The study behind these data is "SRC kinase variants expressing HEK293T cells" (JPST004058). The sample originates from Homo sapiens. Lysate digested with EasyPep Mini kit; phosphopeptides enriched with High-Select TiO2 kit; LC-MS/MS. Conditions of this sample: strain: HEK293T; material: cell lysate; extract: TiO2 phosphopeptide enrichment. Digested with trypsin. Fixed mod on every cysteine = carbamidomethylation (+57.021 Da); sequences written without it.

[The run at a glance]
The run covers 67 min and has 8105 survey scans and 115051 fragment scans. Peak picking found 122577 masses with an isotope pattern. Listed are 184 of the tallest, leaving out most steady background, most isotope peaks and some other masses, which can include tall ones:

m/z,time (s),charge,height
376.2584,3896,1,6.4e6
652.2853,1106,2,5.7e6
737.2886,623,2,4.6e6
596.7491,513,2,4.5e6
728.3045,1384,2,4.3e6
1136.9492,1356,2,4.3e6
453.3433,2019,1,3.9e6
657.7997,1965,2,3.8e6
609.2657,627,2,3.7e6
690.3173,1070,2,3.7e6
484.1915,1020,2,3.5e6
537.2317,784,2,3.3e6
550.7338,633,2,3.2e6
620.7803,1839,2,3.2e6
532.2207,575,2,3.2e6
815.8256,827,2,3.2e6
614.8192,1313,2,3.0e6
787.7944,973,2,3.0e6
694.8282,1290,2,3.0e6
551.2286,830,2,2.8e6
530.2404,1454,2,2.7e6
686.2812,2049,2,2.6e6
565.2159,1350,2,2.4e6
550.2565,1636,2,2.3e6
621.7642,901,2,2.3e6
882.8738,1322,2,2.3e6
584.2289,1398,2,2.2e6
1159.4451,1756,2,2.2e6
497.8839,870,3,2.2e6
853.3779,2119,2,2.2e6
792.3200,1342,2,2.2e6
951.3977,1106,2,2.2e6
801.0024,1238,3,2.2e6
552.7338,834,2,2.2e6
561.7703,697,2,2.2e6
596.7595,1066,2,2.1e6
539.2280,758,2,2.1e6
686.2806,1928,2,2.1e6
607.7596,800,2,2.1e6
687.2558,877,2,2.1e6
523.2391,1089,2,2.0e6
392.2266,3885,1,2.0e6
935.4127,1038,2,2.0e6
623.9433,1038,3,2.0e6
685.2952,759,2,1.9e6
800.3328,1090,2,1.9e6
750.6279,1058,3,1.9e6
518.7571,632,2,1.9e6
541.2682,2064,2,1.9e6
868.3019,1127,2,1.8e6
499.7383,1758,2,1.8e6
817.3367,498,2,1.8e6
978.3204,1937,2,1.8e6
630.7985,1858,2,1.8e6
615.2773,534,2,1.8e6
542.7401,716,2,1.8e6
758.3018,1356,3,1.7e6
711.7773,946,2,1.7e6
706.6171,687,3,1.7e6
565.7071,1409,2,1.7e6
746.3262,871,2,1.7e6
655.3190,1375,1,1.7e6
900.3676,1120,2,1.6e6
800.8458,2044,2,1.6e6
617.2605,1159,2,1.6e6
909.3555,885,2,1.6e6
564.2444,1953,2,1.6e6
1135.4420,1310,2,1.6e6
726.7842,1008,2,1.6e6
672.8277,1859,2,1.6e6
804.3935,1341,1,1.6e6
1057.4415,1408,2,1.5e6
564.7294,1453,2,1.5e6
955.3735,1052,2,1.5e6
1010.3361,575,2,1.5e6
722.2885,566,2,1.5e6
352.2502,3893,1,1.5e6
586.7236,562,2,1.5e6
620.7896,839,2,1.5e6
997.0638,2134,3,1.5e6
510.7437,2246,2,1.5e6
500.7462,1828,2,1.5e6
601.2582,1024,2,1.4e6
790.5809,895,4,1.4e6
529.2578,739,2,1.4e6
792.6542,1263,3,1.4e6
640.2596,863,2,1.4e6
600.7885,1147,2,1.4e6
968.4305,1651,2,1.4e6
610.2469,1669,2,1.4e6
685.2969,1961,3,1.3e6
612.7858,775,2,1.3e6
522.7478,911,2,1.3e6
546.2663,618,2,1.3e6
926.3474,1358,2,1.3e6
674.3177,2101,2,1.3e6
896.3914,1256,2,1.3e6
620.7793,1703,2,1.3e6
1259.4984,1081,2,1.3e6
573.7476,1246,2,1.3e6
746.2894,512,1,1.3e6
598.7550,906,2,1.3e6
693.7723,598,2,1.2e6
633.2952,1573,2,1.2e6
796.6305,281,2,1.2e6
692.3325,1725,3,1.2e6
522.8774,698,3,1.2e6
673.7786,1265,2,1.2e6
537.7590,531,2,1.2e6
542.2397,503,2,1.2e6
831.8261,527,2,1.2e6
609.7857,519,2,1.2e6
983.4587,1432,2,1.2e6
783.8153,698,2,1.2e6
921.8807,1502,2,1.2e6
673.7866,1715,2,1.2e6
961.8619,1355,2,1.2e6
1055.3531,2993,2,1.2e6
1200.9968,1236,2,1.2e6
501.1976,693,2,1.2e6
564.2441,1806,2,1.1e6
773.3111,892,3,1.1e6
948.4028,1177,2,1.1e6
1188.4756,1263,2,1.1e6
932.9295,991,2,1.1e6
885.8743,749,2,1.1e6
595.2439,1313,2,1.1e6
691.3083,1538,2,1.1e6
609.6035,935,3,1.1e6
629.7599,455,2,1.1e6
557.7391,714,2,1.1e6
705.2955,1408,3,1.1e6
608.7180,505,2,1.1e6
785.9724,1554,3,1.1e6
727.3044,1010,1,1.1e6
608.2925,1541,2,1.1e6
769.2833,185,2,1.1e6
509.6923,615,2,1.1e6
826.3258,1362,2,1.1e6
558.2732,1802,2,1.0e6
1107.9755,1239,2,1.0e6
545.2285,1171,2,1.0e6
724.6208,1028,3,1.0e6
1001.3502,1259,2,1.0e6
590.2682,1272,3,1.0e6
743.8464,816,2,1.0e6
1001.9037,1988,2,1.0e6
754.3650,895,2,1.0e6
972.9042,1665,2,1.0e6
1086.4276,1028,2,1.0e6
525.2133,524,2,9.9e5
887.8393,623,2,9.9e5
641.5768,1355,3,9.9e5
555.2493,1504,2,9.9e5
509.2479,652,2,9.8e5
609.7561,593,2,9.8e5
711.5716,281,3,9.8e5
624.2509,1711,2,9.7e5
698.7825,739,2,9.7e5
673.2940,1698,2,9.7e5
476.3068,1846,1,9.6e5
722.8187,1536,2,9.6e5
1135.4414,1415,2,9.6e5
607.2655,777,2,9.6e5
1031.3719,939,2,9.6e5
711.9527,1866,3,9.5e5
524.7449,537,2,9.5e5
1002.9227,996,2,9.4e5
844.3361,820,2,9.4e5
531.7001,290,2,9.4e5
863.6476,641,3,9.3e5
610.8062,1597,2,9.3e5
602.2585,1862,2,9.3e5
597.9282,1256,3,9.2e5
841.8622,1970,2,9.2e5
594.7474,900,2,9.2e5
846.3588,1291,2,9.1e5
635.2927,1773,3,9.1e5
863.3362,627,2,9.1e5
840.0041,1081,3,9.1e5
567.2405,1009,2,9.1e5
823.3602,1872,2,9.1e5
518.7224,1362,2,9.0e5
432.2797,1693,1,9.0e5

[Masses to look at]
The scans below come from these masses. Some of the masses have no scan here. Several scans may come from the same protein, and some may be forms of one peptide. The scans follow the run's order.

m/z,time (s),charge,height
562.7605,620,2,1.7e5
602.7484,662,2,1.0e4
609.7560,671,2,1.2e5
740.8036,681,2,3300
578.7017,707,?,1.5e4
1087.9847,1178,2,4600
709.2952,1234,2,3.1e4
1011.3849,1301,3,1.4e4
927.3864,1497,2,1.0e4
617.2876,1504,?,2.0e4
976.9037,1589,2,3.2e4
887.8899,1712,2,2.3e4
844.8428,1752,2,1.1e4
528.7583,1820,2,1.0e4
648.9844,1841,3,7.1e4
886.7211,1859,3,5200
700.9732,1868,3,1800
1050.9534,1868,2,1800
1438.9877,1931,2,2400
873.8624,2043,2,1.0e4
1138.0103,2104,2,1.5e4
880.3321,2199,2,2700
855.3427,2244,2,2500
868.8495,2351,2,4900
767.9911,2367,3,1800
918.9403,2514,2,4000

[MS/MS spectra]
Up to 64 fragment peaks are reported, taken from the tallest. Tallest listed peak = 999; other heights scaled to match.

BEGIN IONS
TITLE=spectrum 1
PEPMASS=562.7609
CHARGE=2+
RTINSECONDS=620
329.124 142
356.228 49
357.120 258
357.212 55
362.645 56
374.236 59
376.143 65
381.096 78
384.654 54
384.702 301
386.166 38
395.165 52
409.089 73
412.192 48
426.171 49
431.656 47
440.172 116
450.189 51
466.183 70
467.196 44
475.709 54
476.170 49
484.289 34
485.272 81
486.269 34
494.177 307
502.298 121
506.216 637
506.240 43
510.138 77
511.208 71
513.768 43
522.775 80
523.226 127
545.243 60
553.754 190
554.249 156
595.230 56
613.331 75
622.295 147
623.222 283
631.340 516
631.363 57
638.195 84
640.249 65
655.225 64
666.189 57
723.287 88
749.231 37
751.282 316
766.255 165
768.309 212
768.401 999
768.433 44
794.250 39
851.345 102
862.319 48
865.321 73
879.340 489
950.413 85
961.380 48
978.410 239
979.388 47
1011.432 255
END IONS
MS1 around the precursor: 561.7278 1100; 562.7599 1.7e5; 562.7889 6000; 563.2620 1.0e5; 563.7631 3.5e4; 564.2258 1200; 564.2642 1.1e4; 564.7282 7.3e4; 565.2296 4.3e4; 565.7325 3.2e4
Candidates:
#1 IY(+79.97)HEQQVK: 0.99
Protein: Telomere-associated protein RIF1 (RIF1, Q5UIP0)
Assigned peaks:
| m/z | ion |
|---|---|
| 374.24 | y3 |
| 502.30 | y4 |
| 631.34 | y5 |
| 768.40 | y6 |
| 384.70 | y6^2 |
| 1011.43 | y7 |
| 506.22 | y7^2 |
| 357.12 | b2 |
| 494.18 | b3 |
| 623.22 | b4 |
| 751.28 | b5 |
| 376.14 | b5^2 |
| 879.34 | b6 |
| 440.17 | b6^2 |
| 978.41 | b7 |
| 356.23 | y3-H2O |
| 357.21 | y3-NH3 |
| 484.29 | y4-H2O |
| 485.27 | y4-NH3 |
| 613.33 | y5-H2O |
| 476.17 | b3-H2O |
| 862.32 | b6-NH3 |
| 431.66 | b6-NH3^2 |
| 961.38 | b7-NH3 |
| 329.12 | a2 |
| 466.18 | a3 |
| 595.23 | a4 |
| 723.29 | a5 |
| 851.35 | a6 |
| 950.41 | a7 |
| 513.77 | precursor-H3PO4^2 |
| 553.75 | precursor-H2O^2 |
| 554.25 | precursor-NH3^2 |
| 381.10 | internal Y(+79.97)H |
| 386.17 | internal EQQ |
| 395.17 | internal HEQ |
| 510.14 | internal Y(+79.97)HE |
| 523.23 | internal HEQQ |
| 638.20 | internal Y(+79.97)HEQ |

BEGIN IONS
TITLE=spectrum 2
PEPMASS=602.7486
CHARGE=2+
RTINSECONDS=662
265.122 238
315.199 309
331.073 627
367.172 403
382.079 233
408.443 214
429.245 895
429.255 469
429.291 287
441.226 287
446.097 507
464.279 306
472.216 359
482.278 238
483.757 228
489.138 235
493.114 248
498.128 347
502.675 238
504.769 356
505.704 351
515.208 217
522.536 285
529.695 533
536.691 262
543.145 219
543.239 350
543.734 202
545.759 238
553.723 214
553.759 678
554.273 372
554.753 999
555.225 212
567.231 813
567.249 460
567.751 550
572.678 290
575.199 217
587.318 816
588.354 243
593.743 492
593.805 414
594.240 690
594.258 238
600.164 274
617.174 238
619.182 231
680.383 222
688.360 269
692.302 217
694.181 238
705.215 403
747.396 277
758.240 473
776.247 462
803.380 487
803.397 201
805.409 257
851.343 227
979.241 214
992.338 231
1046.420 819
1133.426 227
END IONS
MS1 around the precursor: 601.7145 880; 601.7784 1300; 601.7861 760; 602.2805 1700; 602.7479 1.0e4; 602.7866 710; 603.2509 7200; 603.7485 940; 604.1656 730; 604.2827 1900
Candidates:
#1 ASY(+79.97)DTSAPNAK: 0.98
Protein: N(6)-adenosine-methyltransferase non-catalytic subunit METTL14 (METTL14, Q9HCE5)
Assigned peaks:
| m/z | ion |
|---|---|
| 429.25 | y4 |
| 587.32 | y6 |
| 688.36 | y7 |
| 803.40 | y8 |
| 1046.42 | y9 |
| 567.23 | y10^2 |
| 705.22 | b6 |
| 776.25 | b7 |
| 515.21 | y9-NH3^2 |
| 600.16 | b5-H2O |
| 758.24 | b7-H2O |
| 553.76 | precursor-H3PO4^2 |
| 593.74 | precursor-H2O^2 |
| 594.24 | precursor-NH3^2 |
| 446.10 | internal SY(+79.97)D |

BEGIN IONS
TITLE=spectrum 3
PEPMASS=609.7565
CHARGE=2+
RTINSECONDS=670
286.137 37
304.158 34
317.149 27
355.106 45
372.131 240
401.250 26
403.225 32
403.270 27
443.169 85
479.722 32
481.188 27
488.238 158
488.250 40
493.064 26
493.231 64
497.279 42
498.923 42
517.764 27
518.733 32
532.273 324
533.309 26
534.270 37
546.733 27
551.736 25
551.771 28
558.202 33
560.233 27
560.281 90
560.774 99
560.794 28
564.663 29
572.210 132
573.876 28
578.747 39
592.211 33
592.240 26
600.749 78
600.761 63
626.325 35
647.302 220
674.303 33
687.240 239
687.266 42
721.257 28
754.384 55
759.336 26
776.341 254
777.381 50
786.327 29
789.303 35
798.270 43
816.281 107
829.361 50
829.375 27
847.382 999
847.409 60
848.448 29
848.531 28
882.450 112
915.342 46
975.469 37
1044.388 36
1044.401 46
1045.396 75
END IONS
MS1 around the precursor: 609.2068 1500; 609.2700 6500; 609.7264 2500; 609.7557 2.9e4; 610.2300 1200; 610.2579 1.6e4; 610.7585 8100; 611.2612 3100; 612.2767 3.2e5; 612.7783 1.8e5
Candidates:
#1 ASGDLY(+79.97)EVER: 0.85
Protein: Chromodomain Y-like protein 2 (CDYL2, Q8N8U2)
Assigned peaks:
| m/z | ion |
|---|---|
| 304.16 | y2 |
| 403.23 | y3 |
| 532.27 | y4 |
| 687.24 | b6 |
| 816.28 | b7 |
| 915.34 | b8 |
| 1044.39 | b9 |
| 798.27 | b7-H2O |
| 560.77 | precursor-H3PO4^2 |
| 600.75 | precursor-H2O^2 |
| 286.14 | internal GDL |

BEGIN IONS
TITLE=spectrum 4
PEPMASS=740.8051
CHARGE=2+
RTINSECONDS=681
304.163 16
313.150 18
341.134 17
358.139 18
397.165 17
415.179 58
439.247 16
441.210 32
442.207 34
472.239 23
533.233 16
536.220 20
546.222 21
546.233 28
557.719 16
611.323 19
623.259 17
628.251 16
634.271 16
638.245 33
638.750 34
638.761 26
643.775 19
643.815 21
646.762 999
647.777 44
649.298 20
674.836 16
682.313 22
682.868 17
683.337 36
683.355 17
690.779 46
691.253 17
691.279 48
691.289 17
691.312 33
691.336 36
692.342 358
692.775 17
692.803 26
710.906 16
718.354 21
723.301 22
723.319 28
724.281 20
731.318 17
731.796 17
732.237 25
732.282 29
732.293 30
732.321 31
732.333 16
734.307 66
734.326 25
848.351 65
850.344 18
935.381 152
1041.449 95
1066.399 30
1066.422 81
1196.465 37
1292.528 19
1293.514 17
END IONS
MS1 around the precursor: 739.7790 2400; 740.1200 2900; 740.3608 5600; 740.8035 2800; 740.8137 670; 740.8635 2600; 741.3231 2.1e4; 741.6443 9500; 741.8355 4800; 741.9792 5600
Candidates:
#1 TSPEMSNSNNDER: 0.99
Protein: Telomere-associated protein RIF1 (RIF1, Q5UIP0)
Assigned peaks:
| m/z | ion |
|---|---|
| 304.16 | y2 |
| 533.23 | y4 |
| 734.31 | y6 |
| 848.35 | y7 |
| 935.38 | y8 |
| 1066.42 | y9 |
| 1292.53 | y11 |
| 646.76 | y11^2 |
| 415.18 | b4 |
| 546.22 | b5 |
| 638.25 | y11-NH3^2 |
| 731.80 | precursor-H2O^2 |
| 732.29 | precursor-NH3^2 |
| 638.75 | y11-NH3^2+i |

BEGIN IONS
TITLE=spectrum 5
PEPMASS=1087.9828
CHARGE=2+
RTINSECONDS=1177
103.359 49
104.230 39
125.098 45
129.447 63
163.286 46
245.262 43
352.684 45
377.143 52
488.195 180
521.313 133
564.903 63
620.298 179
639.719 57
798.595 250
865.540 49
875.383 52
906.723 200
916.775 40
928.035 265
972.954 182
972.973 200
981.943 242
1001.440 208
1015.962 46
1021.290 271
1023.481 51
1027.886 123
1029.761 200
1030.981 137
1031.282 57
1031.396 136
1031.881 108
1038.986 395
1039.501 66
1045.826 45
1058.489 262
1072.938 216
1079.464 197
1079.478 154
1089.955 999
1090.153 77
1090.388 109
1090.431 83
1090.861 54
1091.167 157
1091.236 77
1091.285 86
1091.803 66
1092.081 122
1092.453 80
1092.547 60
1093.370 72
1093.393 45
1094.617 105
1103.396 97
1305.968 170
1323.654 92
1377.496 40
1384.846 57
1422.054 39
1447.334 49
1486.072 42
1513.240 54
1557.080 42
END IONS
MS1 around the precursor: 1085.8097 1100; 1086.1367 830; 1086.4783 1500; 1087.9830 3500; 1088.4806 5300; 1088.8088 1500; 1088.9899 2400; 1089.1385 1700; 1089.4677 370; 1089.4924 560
Candidates: no reliable match

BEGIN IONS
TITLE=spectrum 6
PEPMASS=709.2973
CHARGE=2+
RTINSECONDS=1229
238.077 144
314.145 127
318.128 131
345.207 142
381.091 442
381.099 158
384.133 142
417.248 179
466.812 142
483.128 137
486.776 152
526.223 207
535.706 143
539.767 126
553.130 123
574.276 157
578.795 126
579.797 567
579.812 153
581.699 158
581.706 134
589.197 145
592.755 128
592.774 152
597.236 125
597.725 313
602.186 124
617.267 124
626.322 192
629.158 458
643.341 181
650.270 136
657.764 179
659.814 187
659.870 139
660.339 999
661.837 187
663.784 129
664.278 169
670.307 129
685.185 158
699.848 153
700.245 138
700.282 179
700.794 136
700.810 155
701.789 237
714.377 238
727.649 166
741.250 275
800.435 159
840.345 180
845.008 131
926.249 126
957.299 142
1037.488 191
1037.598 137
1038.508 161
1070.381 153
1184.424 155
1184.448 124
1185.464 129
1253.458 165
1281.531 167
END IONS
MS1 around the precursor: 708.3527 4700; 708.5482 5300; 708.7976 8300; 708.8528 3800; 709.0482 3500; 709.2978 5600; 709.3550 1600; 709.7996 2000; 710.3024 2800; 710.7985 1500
Candidates:
#1 HY(+79.97)SCISELNSK: 0.90
Protein: Syndetin (VPS50, Q96JG6)
Assigned peaks:
| m/z | ion |
|---|---|
| 1037.49 | y9 |
| 381.10 | b2 |
| 741.25 | b5 |
| 957.30 | b7 |
| 1070.38 | b8 |
| 535.71 | b8^2 |
| 1184.45 | b9 |
| 1253.46 | b10-H2O |
| 700.28 | precursor-H2O^2 |
| 700.79 | precursor-NH3^2 |

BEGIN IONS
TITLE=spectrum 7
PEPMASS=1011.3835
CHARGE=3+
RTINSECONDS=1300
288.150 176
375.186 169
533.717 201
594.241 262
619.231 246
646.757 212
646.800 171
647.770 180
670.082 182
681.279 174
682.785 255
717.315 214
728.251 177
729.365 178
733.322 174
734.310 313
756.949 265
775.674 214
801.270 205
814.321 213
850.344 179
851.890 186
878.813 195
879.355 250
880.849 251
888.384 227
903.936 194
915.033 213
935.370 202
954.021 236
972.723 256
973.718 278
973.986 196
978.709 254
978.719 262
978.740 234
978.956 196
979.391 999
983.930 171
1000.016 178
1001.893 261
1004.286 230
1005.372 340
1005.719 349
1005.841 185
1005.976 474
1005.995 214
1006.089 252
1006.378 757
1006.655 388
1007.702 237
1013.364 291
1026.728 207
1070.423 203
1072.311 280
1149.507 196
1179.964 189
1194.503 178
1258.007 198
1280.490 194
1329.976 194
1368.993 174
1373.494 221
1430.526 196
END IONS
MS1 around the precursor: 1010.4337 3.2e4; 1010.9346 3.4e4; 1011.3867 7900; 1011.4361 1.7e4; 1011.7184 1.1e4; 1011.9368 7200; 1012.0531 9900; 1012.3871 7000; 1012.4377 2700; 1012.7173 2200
Candidates:
#1 SSLSNNECGS(+79.97)LDKTS(+79.97)PEMSNSNNDER: 0.25
#2 SSLSNNECGSLDKT(+79.97)S(+79.97)PEMSNSNNDER: 0.25
#3 S(+79.97)SLSNNECGSLDKTS(+79.97)PEMSNSNNDER: 0.05
#4 SSLS(+79.97)NNECGSLDKTS(+79.97)PEMSNSNNDER: 0.05
Protein: Telomere-associated protein RIF1 (RIF1, Q5UIP0), if the peptide is right
Assigned peaks (first sequence):
| m/z | ion |
|---|---|
| 734.31 | y6 |
| 935.37 | y8 |
| 533.72 | y9^2 |
| 646.76 | y11^2 |
| 288.15 | b3 |
| 375.19 | b4 |
| 681.28 | y12-H3PO4^2 |
| 1280.49 | y22-H3PO4^2 |
| 978.72 | precursor-H3PO4^3 |
| 1005.37 | precursor-H2O^3 |
| 1005.72 | precursor-NH3^3 |

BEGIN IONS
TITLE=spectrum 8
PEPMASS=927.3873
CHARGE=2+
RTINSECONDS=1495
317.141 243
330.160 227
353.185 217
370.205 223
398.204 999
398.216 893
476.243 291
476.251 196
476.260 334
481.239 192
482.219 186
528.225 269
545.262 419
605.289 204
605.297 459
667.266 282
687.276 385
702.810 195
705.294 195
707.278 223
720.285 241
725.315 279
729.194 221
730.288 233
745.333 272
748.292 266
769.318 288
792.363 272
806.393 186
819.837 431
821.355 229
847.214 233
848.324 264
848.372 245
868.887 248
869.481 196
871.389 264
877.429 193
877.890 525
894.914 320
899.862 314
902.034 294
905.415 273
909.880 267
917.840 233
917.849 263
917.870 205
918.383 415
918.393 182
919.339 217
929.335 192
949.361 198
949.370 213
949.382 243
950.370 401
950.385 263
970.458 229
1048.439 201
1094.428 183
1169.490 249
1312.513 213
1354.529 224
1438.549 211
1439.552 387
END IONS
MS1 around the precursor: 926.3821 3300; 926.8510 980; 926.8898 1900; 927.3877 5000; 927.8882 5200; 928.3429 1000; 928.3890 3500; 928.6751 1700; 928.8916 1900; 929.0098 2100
Candidates:
#1 SQTVECTVTY(+79.97)ESDVR: 0.98
Protein: Mitogen-activated protein kinase kinase kinase 20 (MAP3K20, Q9NYL2)
Assigned peaks:
| m/z | ion |
|---|---|
| 476.24 | y4 |
| 605.29 | y5 |
| 848.32 | y6 |
| 949.37 | y7 |
| 1048.44 | y8 |
| 1438.55 | y11 |
| 769.32 | y12^2 |
| 819.84 | y13^2 |
| 317.14 | b3 |
| 545.26 | b5 |
| 705.29 | b6 |
| 905.42 | b8 |
| 398.20 | b4-H2O |
| 528.23 | b5-NH3 |
| 687.28 | b6-H2O |
| 918.38 | precursor-H2O^2 |

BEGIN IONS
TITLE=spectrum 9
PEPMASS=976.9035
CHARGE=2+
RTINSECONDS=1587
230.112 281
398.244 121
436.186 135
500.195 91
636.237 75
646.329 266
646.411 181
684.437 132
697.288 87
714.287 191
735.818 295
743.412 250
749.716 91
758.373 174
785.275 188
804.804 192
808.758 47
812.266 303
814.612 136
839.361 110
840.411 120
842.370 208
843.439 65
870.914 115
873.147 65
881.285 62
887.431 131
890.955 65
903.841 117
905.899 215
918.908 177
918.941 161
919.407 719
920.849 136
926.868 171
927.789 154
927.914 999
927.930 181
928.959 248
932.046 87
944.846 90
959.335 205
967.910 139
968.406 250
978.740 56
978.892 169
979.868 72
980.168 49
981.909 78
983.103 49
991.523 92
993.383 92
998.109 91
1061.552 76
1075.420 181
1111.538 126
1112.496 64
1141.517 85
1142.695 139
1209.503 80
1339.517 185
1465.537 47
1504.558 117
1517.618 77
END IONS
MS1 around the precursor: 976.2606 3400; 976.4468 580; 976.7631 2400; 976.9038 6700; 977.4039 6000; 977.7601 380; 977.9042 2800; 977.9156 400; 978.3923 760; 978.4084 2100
Candidates:
#1 ATS(+79.97)EEDVSIKS(+79.97)PICEK: 0.50
#2 AT(+79.97)SEEDVSIKS(+79.97)PICEK: 0.35
Protein: Telomere-associated protein RIF1 (RIF1, Q5UIP0)
Assigned peaks (first sequence):
| m/z | ion |
|---|---|
| 436.19 | y3 |
| 646.33 | y5 |
| 1141.52 | y9 |
| 812.27 | b7 |
| 1517.62 | b13 |
| 903.84 | b15^2 |
| 843.44 | y7-H3PO4 |
| 758.37 | y13-H3PO4^2 |
| 500.20 | b5-H3PO4 |
| 714.29 | b7-H3PO4 |
| 881.29 | b8-H2O |
| 1209.50 | b11-H3PO4 |
| 927.91 | precursor-H3PO4^2 |
| 967.91 | precursor-H2O^2 |
| 968.41 | precursor-NH3^2 |

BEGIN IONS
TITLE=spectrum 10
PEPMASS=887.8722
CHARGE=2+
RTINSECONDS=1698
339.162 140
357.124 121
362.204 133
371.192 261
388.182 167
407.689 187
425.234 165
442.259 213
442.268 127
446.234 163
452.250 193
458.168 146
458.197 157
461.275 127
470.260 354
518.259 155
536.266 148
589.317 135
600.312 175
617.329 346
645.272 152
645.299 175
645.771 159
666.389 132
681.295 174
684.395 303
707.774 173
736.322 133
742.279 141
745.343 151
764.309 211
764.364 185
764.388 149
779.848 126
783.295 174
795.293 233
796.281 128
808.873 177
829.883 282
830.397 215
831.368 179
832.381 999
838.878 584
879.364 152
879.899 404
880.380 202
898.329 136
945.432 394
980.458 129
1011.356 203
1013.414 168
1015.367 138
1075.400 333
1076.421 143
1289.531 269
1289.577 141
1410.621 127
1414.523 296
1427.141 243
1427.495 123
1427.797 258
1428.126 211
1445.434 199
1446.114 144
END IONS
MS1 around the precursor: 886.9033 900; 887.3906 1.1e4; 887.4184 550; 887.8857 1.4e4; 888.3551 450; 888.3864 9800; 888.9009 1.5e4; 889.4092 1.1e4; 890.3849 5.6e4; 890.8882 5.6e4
Candidates:
#1 TFISSVESECHSS(+79.97)PK: 0.15
#2 TFISSVESECHS(+79.97)SPK: 0.10
Protein: Serine/threonine-protein kinase greatwall (MASTL, Q96GX5), if the peptide is right
Assigned peaks (first sequence):
| m/z | ion |
|---|---|
| 795.29 | y6 |
| 1011.36 | y8 |
| 362.20 | b3 |
| 536.27 | b5 |
| 764.39 | b7 |
| 980.46 | b9 |
| 518.26 | b5-H2O |
| 617.33 | b6-H2O |
| 838.88 | precursor-H3PO4^2 |
| 879.36 | precursor-NH3^2 |

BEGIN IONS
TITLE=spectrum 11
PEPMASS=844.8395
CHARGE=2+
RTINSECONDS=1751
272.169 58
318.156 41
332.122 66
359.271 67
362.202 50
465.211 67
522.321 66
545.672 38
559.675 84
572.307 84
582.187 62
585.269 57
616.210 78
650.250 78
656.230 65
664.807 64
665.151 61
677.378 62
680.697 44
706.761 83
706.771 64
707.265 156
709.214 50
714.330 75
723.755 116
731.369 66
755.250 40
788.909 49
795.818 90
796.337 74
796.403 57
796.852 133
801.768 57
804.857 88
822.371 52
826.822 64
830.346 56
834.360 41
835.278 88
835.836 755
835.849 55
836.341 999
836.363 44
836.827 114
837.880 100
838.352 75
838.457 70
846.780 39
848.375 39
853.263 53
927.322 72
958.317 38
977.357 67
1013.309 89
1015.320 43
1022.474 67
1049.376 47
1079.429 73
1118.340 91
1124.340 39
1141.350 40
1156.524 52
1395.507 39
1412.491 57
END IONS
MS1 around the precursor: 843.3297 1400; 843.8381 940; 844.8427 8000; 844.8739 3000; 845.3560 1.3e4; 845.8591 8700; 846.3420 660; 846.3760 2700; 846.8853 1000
Candidates:
#1 ERY(+79.97)SY(+79.97)VCPDLVK: 0.20
#2 ERYS(+79.97)Y(+79.97)VCPDLVK: 0.15
#3 LYTGIQCY(+79.97)SCGMR: 0.15
Protein: Actin-related protein 3 (ACTR3, P61158), if the peptide is right
Assigned peaks (first sequence):
| m/z | ion |
|---|---|
| 359.27 | y3 |
| 731.37 | y6 |
| 616.21 | b4 |
| 958.32 | b6 |
| 1118.34 | b7 |
| 559.68 | b7^2 |
| 835.84 | precursor-H2O^2 |
| 836.34 | precursor-NH3^2 |

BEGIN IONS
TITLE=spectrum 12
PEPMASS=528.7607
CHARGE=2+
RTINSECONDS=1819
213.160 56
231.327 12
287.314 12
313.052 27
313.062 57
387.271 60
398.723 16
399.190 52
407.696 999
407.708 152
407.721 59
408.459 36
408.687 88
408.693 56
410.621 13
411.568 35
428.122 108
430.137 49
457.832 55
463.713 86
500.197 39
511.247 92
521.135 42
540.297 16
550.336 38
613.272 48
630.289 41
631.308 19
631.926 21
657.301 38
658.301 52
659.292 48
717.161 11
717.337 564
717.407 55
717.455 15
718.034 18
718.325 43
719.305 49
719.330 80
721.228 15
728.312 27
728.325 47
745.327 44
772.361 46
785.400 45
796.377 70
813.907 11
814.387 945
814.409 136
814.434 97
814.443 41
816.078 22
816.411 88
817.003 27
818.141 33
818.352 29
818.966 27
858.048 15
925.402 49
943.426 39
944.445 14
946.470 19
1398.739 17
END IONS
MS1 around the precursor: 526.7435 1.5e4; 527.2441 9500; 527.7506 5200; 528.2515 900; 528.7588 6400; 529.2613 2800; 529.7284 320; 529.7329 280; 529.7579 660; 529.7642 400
Candidates:
#1 LEPSY(+79.97)VIR: 0.50
#2 LEPSY(+79.97)VLR: 0.50
Protein: Vacuolar protein sorting-associated protein 11 homolog (VPS11, Q9H270) (or a close relative)
Assigned peaks (first sequence):
| m/z | ion |
|---|---|
| 387.27 | y3 |
| 717.34 | y5 |
| 814.39 | y6 |
| 407.70 | y6^2 |
| 943.43 | y7 |
| 613.27 | y4-NH3 |
| 796.38 | y6-H2O |
| 213.16 | internal VI |
| 428.12 | internal PSY(+79.97) |
| 430.14 | internal SY(+79.97)V |

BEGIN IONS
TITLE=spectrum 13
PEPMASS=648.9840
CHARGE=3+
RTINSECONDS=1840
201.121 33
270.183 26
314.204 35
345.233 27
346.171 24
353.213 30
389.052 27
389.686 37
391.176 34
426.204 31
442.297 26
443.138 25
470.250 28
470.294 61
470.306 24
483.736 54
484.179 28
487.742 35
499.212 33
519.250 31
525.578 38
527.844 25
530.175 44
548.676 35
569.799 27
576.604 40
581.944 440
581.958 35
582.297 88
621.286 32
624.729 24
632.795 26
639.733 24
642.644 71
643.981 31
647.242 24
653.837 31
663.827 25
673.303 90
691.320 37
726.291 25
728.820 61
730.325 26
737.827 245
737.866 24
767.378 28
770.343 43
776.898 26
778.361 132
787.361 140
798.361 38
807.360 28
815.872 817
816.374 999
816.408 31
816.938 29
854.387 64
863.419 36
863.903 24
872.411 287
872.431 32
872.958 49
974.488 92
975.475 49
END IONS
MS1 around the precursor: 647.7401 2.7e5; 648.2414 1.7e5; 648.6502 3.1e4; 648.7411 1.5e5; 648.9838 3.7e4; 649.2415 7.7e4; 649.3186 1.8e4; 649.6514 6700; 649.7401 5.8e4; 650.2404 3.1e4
Candidates: no peptide assigned

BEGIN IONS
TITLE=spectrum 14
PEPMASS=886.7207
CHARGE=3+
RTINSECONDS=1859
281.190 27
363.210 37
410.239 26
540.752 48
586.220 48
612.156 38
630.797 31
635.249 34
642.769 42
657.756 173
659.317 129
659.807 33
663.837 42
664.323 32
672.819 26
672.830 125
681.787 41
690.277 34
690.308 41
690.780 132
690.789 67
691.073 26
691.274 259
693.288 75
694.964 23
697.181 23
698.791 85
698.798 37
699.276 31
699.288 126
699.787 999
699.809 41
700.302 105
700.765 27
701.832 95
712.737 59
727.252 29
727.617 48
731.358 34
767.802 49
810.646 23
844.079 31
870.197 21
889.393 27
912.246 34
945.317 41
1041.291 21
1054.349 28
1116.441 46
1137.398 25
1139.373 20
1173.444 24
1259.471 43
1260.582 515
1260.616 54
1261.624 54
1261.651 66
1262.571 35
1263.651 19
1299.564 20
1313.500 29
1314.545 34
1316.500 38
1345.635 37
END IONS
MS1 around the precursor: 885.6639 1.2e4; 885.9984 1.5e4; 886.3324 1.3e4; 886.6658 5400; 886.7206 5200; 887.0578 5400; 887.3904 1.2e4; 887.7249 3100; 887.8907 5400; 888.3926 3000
Candidates: no confident match

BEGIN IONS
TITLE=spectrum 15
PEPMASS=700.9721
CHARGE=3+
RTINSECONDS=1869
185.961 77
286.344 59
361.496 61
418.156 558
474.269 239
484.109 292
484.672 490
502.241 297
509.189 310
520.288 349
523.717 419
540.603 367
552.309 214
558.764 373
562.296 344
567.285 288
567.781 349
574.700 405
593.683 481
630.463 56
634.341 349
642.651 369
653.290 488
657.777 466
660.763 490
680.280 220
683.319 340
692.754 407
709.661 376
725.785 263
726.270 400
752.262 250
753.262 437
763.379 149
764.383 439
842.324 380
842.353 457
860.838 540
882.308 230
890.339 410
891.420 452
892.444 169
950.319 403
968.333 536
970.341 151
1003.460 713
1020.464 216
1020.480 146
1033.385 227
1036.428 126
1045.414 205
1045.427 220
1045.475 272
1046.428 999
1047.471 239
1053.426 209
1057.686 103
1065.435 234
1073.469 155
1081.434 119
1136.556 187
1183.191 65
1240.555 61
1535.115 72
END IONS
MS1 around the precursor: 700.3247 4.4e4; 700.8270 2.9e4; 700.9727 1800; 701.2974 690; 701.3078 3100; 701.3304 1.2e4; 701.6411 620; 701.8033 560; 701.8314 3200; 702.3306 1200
Candidates:
#1 LHEEY(+79.97)ESLEQENTMLR: 0.90
Protein: Basic leucine zipper transcriptional factor ATF-like 3 (BATF3, Q9NR55)
Assigned peaks:
| m/z | ion |
|---|---|
| 520.29 | y4 |
| 634.34 | y5 |
| 763.38 | y6 |
| 891.42 | y7 |
| 1020.48 | y8 |
| 567.29 | y9^2 |
| 752.26 | b5 |
| 968.33 | b7 |
| 484.67 | b7^2 |
| 1081.43 | b8 |
| 1003.46 | y8-NH3 |
| 558.76 | y9-NH3^2 |
| 950.32 | b7-H2O |
| 660.76 | b10-H2O^2 |
| 725.79 | b11-NH3^2 |
| 1053.43 | a8 |
| 567.78 | y9^2+i |

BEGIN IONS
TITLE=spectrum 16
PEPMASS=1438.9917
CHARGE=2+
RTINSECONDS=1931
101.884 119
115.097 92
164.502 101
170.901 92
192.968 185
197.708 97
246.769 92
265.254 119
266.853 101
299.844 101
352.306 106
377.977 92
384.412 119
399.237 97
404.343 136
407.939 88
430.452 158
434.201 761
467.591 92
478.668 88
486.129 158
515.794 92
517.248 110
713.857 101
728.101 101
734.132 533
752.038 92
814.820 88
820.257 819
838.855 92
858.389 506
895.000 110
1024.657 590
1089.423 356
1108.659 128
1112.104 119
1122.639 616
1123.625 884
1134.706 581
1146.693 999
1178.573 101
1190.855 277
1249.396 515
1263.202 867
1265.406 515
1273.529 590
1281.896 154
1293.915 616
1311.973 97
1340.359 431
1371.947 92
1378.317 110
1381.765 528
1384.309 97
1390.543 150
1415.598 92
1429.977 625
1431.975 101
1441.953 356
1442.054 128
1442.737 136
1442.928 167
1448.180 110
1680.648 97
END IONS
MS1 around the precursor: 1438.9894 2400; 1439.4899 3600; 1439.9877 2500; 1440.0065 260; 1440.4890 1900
Candidates:
#1 GAY(+79.97)GGGYGGYDDY(+79.97)NGYNDGYGFGSDR: 0.15
#2 GAYGGGY(+79.97)GGYDDY(+79.97)NGYNDGYGFGSDR: 0.10
#3 GAYGGGYGGYDDY(+79.97)NGY(+79.97)NDGYGFGSDR: 0.05
#4 GAY(+79.97)GGGYGGYDDYNGY(+79.97)NDGYGFGSDR: 0.05
Protein: Heterogeneous nuclear ribonucleoprotein H (HNRNPH1, P31943), if the peptide is right
Assigned peaks (first sequence):
| m/z | ion |
|---|---|
| 434.20 | y4 |
| 858.39 | y8 |
| 486.13 | b5 |
| 820.26 | b9 |
| 1429.98 | precursor-H2O^2 |

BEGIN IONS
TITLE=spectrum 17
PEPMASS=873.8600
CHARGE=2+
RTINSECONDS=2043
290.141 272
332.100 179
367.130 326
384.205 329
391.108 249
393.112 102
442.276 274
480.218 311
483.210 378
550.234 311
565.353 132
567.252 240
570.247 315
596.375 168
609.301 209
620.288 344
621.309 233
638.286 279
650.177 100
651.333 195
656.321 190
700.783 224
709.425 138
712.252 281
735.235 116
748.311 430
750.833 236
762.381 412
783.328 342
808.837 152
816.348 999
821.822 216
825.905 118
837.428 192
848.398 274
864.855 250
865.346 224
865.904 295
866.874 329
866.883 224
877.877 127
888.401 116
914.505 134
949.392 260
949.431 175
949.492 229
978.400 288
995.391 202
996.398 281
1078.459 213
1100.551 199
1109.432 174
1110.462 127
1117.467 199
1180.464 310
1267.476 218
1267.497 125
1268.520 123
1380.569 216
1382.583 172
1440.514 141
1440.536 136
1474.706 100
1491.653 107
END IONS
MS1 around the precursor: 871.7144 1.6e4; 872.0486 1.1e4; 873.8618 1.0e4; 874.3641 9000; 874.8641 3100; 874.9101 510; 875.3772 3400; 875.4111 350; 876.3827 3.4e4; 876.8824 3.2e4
Candidates:
#1 DHNLSANLFY(+79.97)SDDR: 0.99
Protein: Ornithine decarboxylase antizyme 1 (OAZ1, P54368)
Assigned peaks:
| m/z | ion |
|---|---|
| 290.14 | y2 |
| 735.24 | y5 |
| 995.39 | y7 |
| 1109.43 | y8 |
| 1180.46 | y9 |
| 1267.50 | y10 |
| 1380.57 | y11 |
| 816.35 | y13^2 |
| 367.13 | b3 |
| 480.22 | b4 |
| 567.25 | b5 |
| 638.29 | b6 |
| 550.23 | b5-NH3 |
| 620.29 | b6-H2O |
| 848.40 | b8-NH3 |
| 1440.54 | b12-NH3 |
| 864.86 | precursor-H2O^2 |
| 865.35 | precursor-NH3^2 |

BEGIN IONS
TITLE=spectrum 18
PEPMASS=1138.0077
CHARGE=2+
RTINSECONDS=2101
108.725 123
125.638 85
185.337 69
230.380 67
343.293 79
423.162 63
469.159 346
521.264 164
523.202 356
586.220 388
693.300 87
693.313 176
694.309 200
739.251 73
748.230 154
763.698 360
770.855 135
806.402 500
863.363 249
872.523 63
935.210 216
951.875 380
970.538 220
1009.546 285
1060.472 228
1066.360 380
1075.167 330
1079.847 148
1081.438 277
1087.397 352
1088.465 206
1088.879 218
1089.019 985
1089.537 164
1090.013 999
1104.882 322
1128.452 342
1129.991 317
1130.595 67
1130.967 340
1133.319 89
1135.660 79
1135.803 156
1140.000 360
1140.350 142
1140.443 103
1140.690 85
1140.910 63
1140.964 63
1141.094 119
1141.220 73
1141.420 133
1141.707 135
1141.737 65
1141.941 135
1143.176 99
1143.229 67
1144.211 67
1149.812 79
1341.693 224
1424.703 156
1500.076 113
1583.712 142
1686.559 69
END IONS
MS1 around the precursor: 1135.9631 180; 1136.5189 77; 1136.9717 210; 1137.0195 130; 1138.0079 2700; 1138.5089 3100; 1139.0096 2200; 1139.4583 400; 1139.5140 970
Candidates:
#1 RAS(+79.97)QGLLSSIENSESDSSEAK: 0.60
Protein: Telomere-associated protein RIF1 (RIF1, Q5UIP0), if the peptide is right
Assigned peaks:
| m/z | ion |
|---|---|
| 521.26 | y5 |
| 523.20 | b4 |
| 693.31 | b6 |
| 806.40 | b7 |
| 1089.02 | precursor-H3PO4^2 |

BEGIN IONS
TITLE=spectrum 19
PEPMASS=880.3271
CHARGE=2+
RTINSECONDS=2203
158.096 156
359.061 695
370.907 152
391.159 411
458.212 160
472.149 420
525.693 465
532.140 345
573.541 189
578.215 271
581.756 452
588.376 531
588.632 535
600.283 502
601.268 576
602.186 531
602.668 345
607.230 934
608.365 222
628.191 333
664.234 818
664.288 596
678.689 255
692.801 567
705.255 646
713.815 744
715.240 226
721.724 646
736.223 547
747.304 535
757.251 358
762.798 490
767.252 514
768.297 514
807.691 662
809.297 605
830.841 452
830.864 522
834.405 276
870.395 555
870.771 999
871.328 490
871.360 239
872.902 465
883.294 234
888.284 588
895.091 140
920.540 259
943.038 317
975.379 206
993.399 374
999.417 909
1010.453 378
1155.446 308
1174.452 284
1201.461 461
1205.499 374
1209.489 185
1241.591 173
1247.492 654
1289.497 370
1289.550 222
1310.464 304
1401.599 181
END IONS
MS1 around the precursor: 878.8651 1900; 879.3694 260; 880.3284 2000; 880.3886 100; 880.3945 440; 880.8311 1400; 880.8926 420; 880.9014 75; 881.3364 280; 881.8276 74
Candidates:
#1 DY(+79.97)LSSSFLCSDDDR: 0.90
Protein: Serine/threonine-protein kinase greatwall (MASTL, Q96GX5)
Assigned peaks:
| m/z | ion |
|---|---|
| 607.23 | y5 |
| 767.25 | y6 |
| 1201.46 | y10 |
| 1401.60 | y12 |
| 359.06 | b2 |
| 472.15 | b3 |
| 993.40 | b8 |
| 692.80 | y12-NH3^2 |
| 628.19 | b5-H2O |
| 715.24 | b6-H2O |
| 975.38 | b8-H2O |
| 871.33 | precursor-H2O^2 |

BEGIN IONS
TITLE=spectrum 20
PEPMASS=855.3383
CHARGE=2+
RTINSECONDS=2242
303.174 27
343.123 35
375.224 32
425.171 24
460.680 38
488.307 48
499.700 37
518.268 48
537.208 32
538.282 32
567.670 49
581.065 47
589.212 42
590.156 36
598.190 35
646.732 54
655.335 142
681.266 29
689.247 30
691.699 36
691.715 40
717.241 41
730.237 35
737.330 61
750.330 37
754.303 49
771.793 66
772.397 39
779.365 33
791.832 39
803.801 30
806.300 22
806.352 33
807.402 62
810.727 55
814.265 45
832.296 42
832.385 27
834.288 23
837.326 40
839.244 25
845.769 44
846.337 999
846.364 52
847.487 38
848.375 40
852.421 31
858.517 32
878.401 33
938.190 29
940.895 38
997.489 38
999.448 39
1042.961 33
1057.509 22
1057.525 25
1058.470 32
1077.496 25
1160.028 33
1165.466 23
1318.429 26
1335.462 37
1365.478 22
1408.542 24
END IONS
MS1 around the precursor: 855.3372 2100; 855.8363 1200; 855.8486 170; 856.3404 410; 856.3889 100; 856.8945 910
Candidates:
#1 EKY(+79.97)DTDFY(+79.97)ILDK: 0.90
Protein: Aspartate--tRNA ligase, cytoplasmic (DARS1, P14868)
Assigned peaks:
| m/z | ion |
|---|---|
| 375.22 | y3 |
| 488.31 | y4 |
| 878.40 | y6 |
| 717.24 | b5 |
| 1335.46 | b9 |
| 598.19 | b4-H2O |
| 814.27 | b6-H2O |
| 1318.43 | b9-NH3 |
| 689.25 | a5 |
| 806.35 | precursor-H3PO4^2 |
| 846.34 | precursor-H2O^2 |

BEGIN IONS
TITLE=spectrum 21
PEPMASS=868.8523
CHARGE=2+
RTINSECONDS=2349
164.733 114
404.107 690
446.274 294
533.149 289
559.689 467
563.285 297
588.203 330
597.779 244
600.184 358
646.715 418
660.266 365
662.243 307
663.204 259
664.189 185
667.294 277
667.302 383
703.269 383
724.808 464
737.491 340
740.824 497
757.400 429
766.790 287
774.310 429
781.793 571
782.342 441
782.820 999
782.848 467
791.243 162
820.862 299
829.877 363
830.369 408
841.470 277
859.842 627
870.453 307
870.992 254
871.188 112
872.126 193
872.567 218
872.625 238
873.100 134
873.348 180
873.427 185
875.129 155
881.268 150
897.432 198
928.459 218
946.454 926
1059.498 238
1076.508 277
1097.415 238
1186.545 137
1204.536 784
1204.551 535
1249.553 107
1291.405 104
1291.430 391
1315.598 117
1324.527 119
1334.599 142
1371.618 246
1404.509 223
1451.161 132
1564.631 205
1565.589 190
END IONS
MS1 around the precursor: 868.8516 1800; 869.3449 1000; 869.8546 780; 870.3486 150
Candidates:
#1 (+42.01)-MDDEEETY(+79.97)RLWK: 0.99
Protein: DNA-directed RNA polymerases I, II, and III subunit RPABC1 (POLR2E, P19388)
Assigned peaks:
| m/z | ion |
|---|---|
| 446.27 | y3 |
| 946.45 | y6 |
| 1204.54 | y8 |
| 667.29 | y9^2 |
| 724.81 | y10^2 |
| 404.11 | b3 |
| 533.15 | b4 |
| 791.24 | b6 |
| 1291.43 | b9 |
| 1404.51 | b10 |
| 928.46 | y6-H2O |
| 1186.55 | y8-H2O |
| 1315.60 | y9-H2O |
| 859.84 | precursor-H2O^2 |

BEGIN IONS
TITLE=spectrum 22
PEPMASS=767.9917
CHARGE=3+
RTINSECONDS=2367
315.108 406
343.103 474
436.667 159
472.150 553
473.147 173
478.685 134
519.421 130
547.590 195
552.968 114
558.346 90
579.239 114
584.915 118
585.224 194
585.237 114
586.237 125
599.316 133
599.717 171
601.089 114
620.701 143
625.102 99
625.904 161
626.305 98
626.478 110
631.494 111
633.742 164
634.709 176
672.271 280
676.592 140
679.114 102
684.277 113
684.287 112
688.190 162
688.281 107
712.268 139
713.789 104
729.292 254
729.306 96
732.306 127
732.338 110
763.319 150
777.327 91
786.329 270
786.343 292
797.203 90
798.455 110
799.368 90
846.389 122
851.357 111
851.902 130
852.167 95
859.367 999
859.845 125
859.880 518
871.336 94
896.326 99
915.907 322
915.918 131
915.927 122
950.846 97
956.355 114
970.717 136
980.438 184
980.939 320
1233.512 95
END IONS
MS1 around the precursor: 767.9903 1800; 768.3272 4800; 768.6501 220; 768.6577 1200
Candidates:
#1 Y(+79.97)VELFLNSTAGASGGAY(+79.97)EHR: 0.65
#2 Y(+79.97)VELFLNSTAGAS(+79.97)GGAYEHR: 0.25
Protein: Heterogeneous nuclear ribonucleoprotein H (HNRNPH1, P31943)
Assigned peaks (first sequence):
| m/z | ion |
|---|---|
| 956.36 | y8 |
| 478.69 | y8^2 |
| 672.27 | y13^2 |
| 729.29 | y14^2 |
| 859.37 | y16^2 |
| 915.91 | y17^2 |
| 980.44 | y18^2 |
| 343.10 | b2 |
| 472.15 | b3 |
| 585.24 | b4 |
| 732.31 | b5 |
| 777.33 | y15-NH3^2 |
| 315.11 | a2 |
| 980.94 | y18^2+i |

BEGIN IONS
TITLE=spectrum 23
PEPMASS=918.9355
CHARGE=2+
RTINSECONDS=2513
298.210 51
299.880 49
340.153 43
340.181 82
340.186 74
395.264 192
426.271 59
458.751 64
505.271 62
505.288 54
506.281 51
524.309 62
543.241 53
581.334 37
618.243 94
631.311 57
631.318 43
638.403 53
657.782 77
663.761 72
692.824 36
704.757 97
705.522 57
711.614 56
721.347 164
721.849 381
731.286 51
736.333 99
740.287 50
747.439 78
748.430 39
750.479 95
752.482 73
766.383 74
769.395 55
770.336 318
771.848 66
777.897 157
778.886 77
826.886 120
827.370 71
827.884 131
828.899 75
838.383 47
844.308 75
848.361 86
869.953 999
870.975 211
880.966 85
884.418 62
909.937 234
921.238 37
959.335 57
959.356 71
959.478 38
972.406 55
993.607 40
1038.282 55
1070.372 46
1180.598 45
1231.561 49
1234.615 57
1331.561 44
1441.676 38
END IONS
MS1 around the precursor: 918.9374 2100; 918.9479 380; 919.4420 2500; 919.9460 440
Candidates:
#1 ALLPLELQDDGS(+79.97)DSRK: 0.80
#2 ALLPLELQDDGSDS(+79.97)RK: 0.05
Protein: Vacuolar protein sorting-associated protein 72 homolog (VPS72, Q15906)
Assigned peaks (first sequence):
| m/z | ion |
|---|---|
| 505.27 | y4 |
| 844.31 | y7 |
| 959.36 | y8 |
| 770.34 | y13^2 |
| 826.89 | y14^2 |
| 298.21 | b3 |
| 395.26 | b4 |
| 750.48 | b7 |
| 631.32 | y6-H3PO4 |
| 1070.37 | y9-NH3 |
| 1231.56 | y11-H3PO4 |
| 1441.68 | y13-H3PO4 |
| 721.35 | y13-H3PO4^2 |
| 777.90 | y14-H3PO4^2 |
| 1234.62 | b12-H3PO4 |
| 869.95 | precursor-H3PO4^2 |
| 909.94 | precursor-H2O^2 |
| 340.19 | internal PLE |

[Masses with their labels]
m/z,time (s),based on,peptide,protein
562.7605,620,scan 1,IY(+79.97)HEQQVK,RIF1
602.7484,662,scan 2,ASY(+79.97)DTSAPNAK,METTL14
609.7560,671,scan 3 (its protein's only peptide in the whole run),ASGDLY(+79.97)EVER,CDYL2 (rests on one peptide)
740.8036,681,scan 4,TSPEMSNSNNDER,RIF1
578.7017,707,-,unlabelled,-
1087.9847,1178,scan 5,unlabelled,-
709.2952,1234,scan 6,HY(+79.97)SCISELNSK,VPS50
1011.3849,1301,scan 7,SSLSNNECGS(+79.97)LDKTS(+79.97)PEMSNSNNDER (only a guess),"RIF1, if the peptide is right"
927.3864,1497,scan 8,SQTVECTVTY(+79.97)ESDVR,MAP3K20
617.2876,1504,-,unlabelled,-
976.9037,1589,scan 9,ATS(+79.97)EEDVSIKS(+79.97)PICEK (site uncertain),RIF1
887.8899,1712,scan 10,TFISSVESECHSS(+79.97)PK (only a guess),"MASTL, if the peptide is right"
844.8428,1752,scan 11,ERY(+79.97)SY(+79.97)VCPDLVK (only a guess),"ACTR3, if the peptide is right"
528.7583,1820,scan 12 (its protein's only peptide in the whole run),LEPSY(+79.97)VIR (I or L uncertain),VPS11 (or a close relative) (rests on one peptide)
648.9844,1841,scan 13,unlabelled,-
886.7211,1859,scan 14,unlabelled,-
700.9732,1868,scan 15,LHEEY(+79.97)ESLEQENTMLR,BATF3
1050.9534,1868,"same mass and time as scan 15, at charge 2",LHEEY(+79.97)ESLEQENTMLR,BATF3
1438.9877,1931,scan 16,GAY(+79.97)GGGYGGYDDY(+79.97)NGYNDGYGFGSDR (only a guess),"HNRNPH1, if the peptide is right"
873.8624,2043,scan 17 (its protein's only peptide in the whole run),DHNLSANLFY(+79.97)SDDR,OAZ1 (rests on one peptide)
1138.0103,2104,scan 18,RAS(+79.97)QGLLSSIENSESDSSEAK (uncertain),"RIF1, if the peptide is right"
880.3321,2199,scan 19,DY(+79.97)LSSSFLCSDDDR,MASTL
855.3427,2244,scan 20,EKY(+79.97)DTDFY(+79.97)ILDK,DARS1
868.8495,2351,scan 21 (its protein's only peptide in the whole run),(+42.01)-MDDEEETY(+79.97)RLWK,POLR2E (rests on one peptide)
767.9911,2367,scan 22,Y(+79.97)VELFLNSTAGASGGAY(+79.97)EHR (site uncertain),HNRNPH1
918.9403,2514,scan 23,ALLPLELQDDGS(+79.97)DSRK (site uncertain),VPS72

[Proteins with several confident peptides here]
- Scans 1, 4 and 9: 3 peptides of Telomere-associated protein RIF1 (RIF1, Q5UIP0). These scans cover residues 1161-1173, 1606-1621 and 2360-2367 of its 2472 residues. Scans 7 and 18 may belong here too.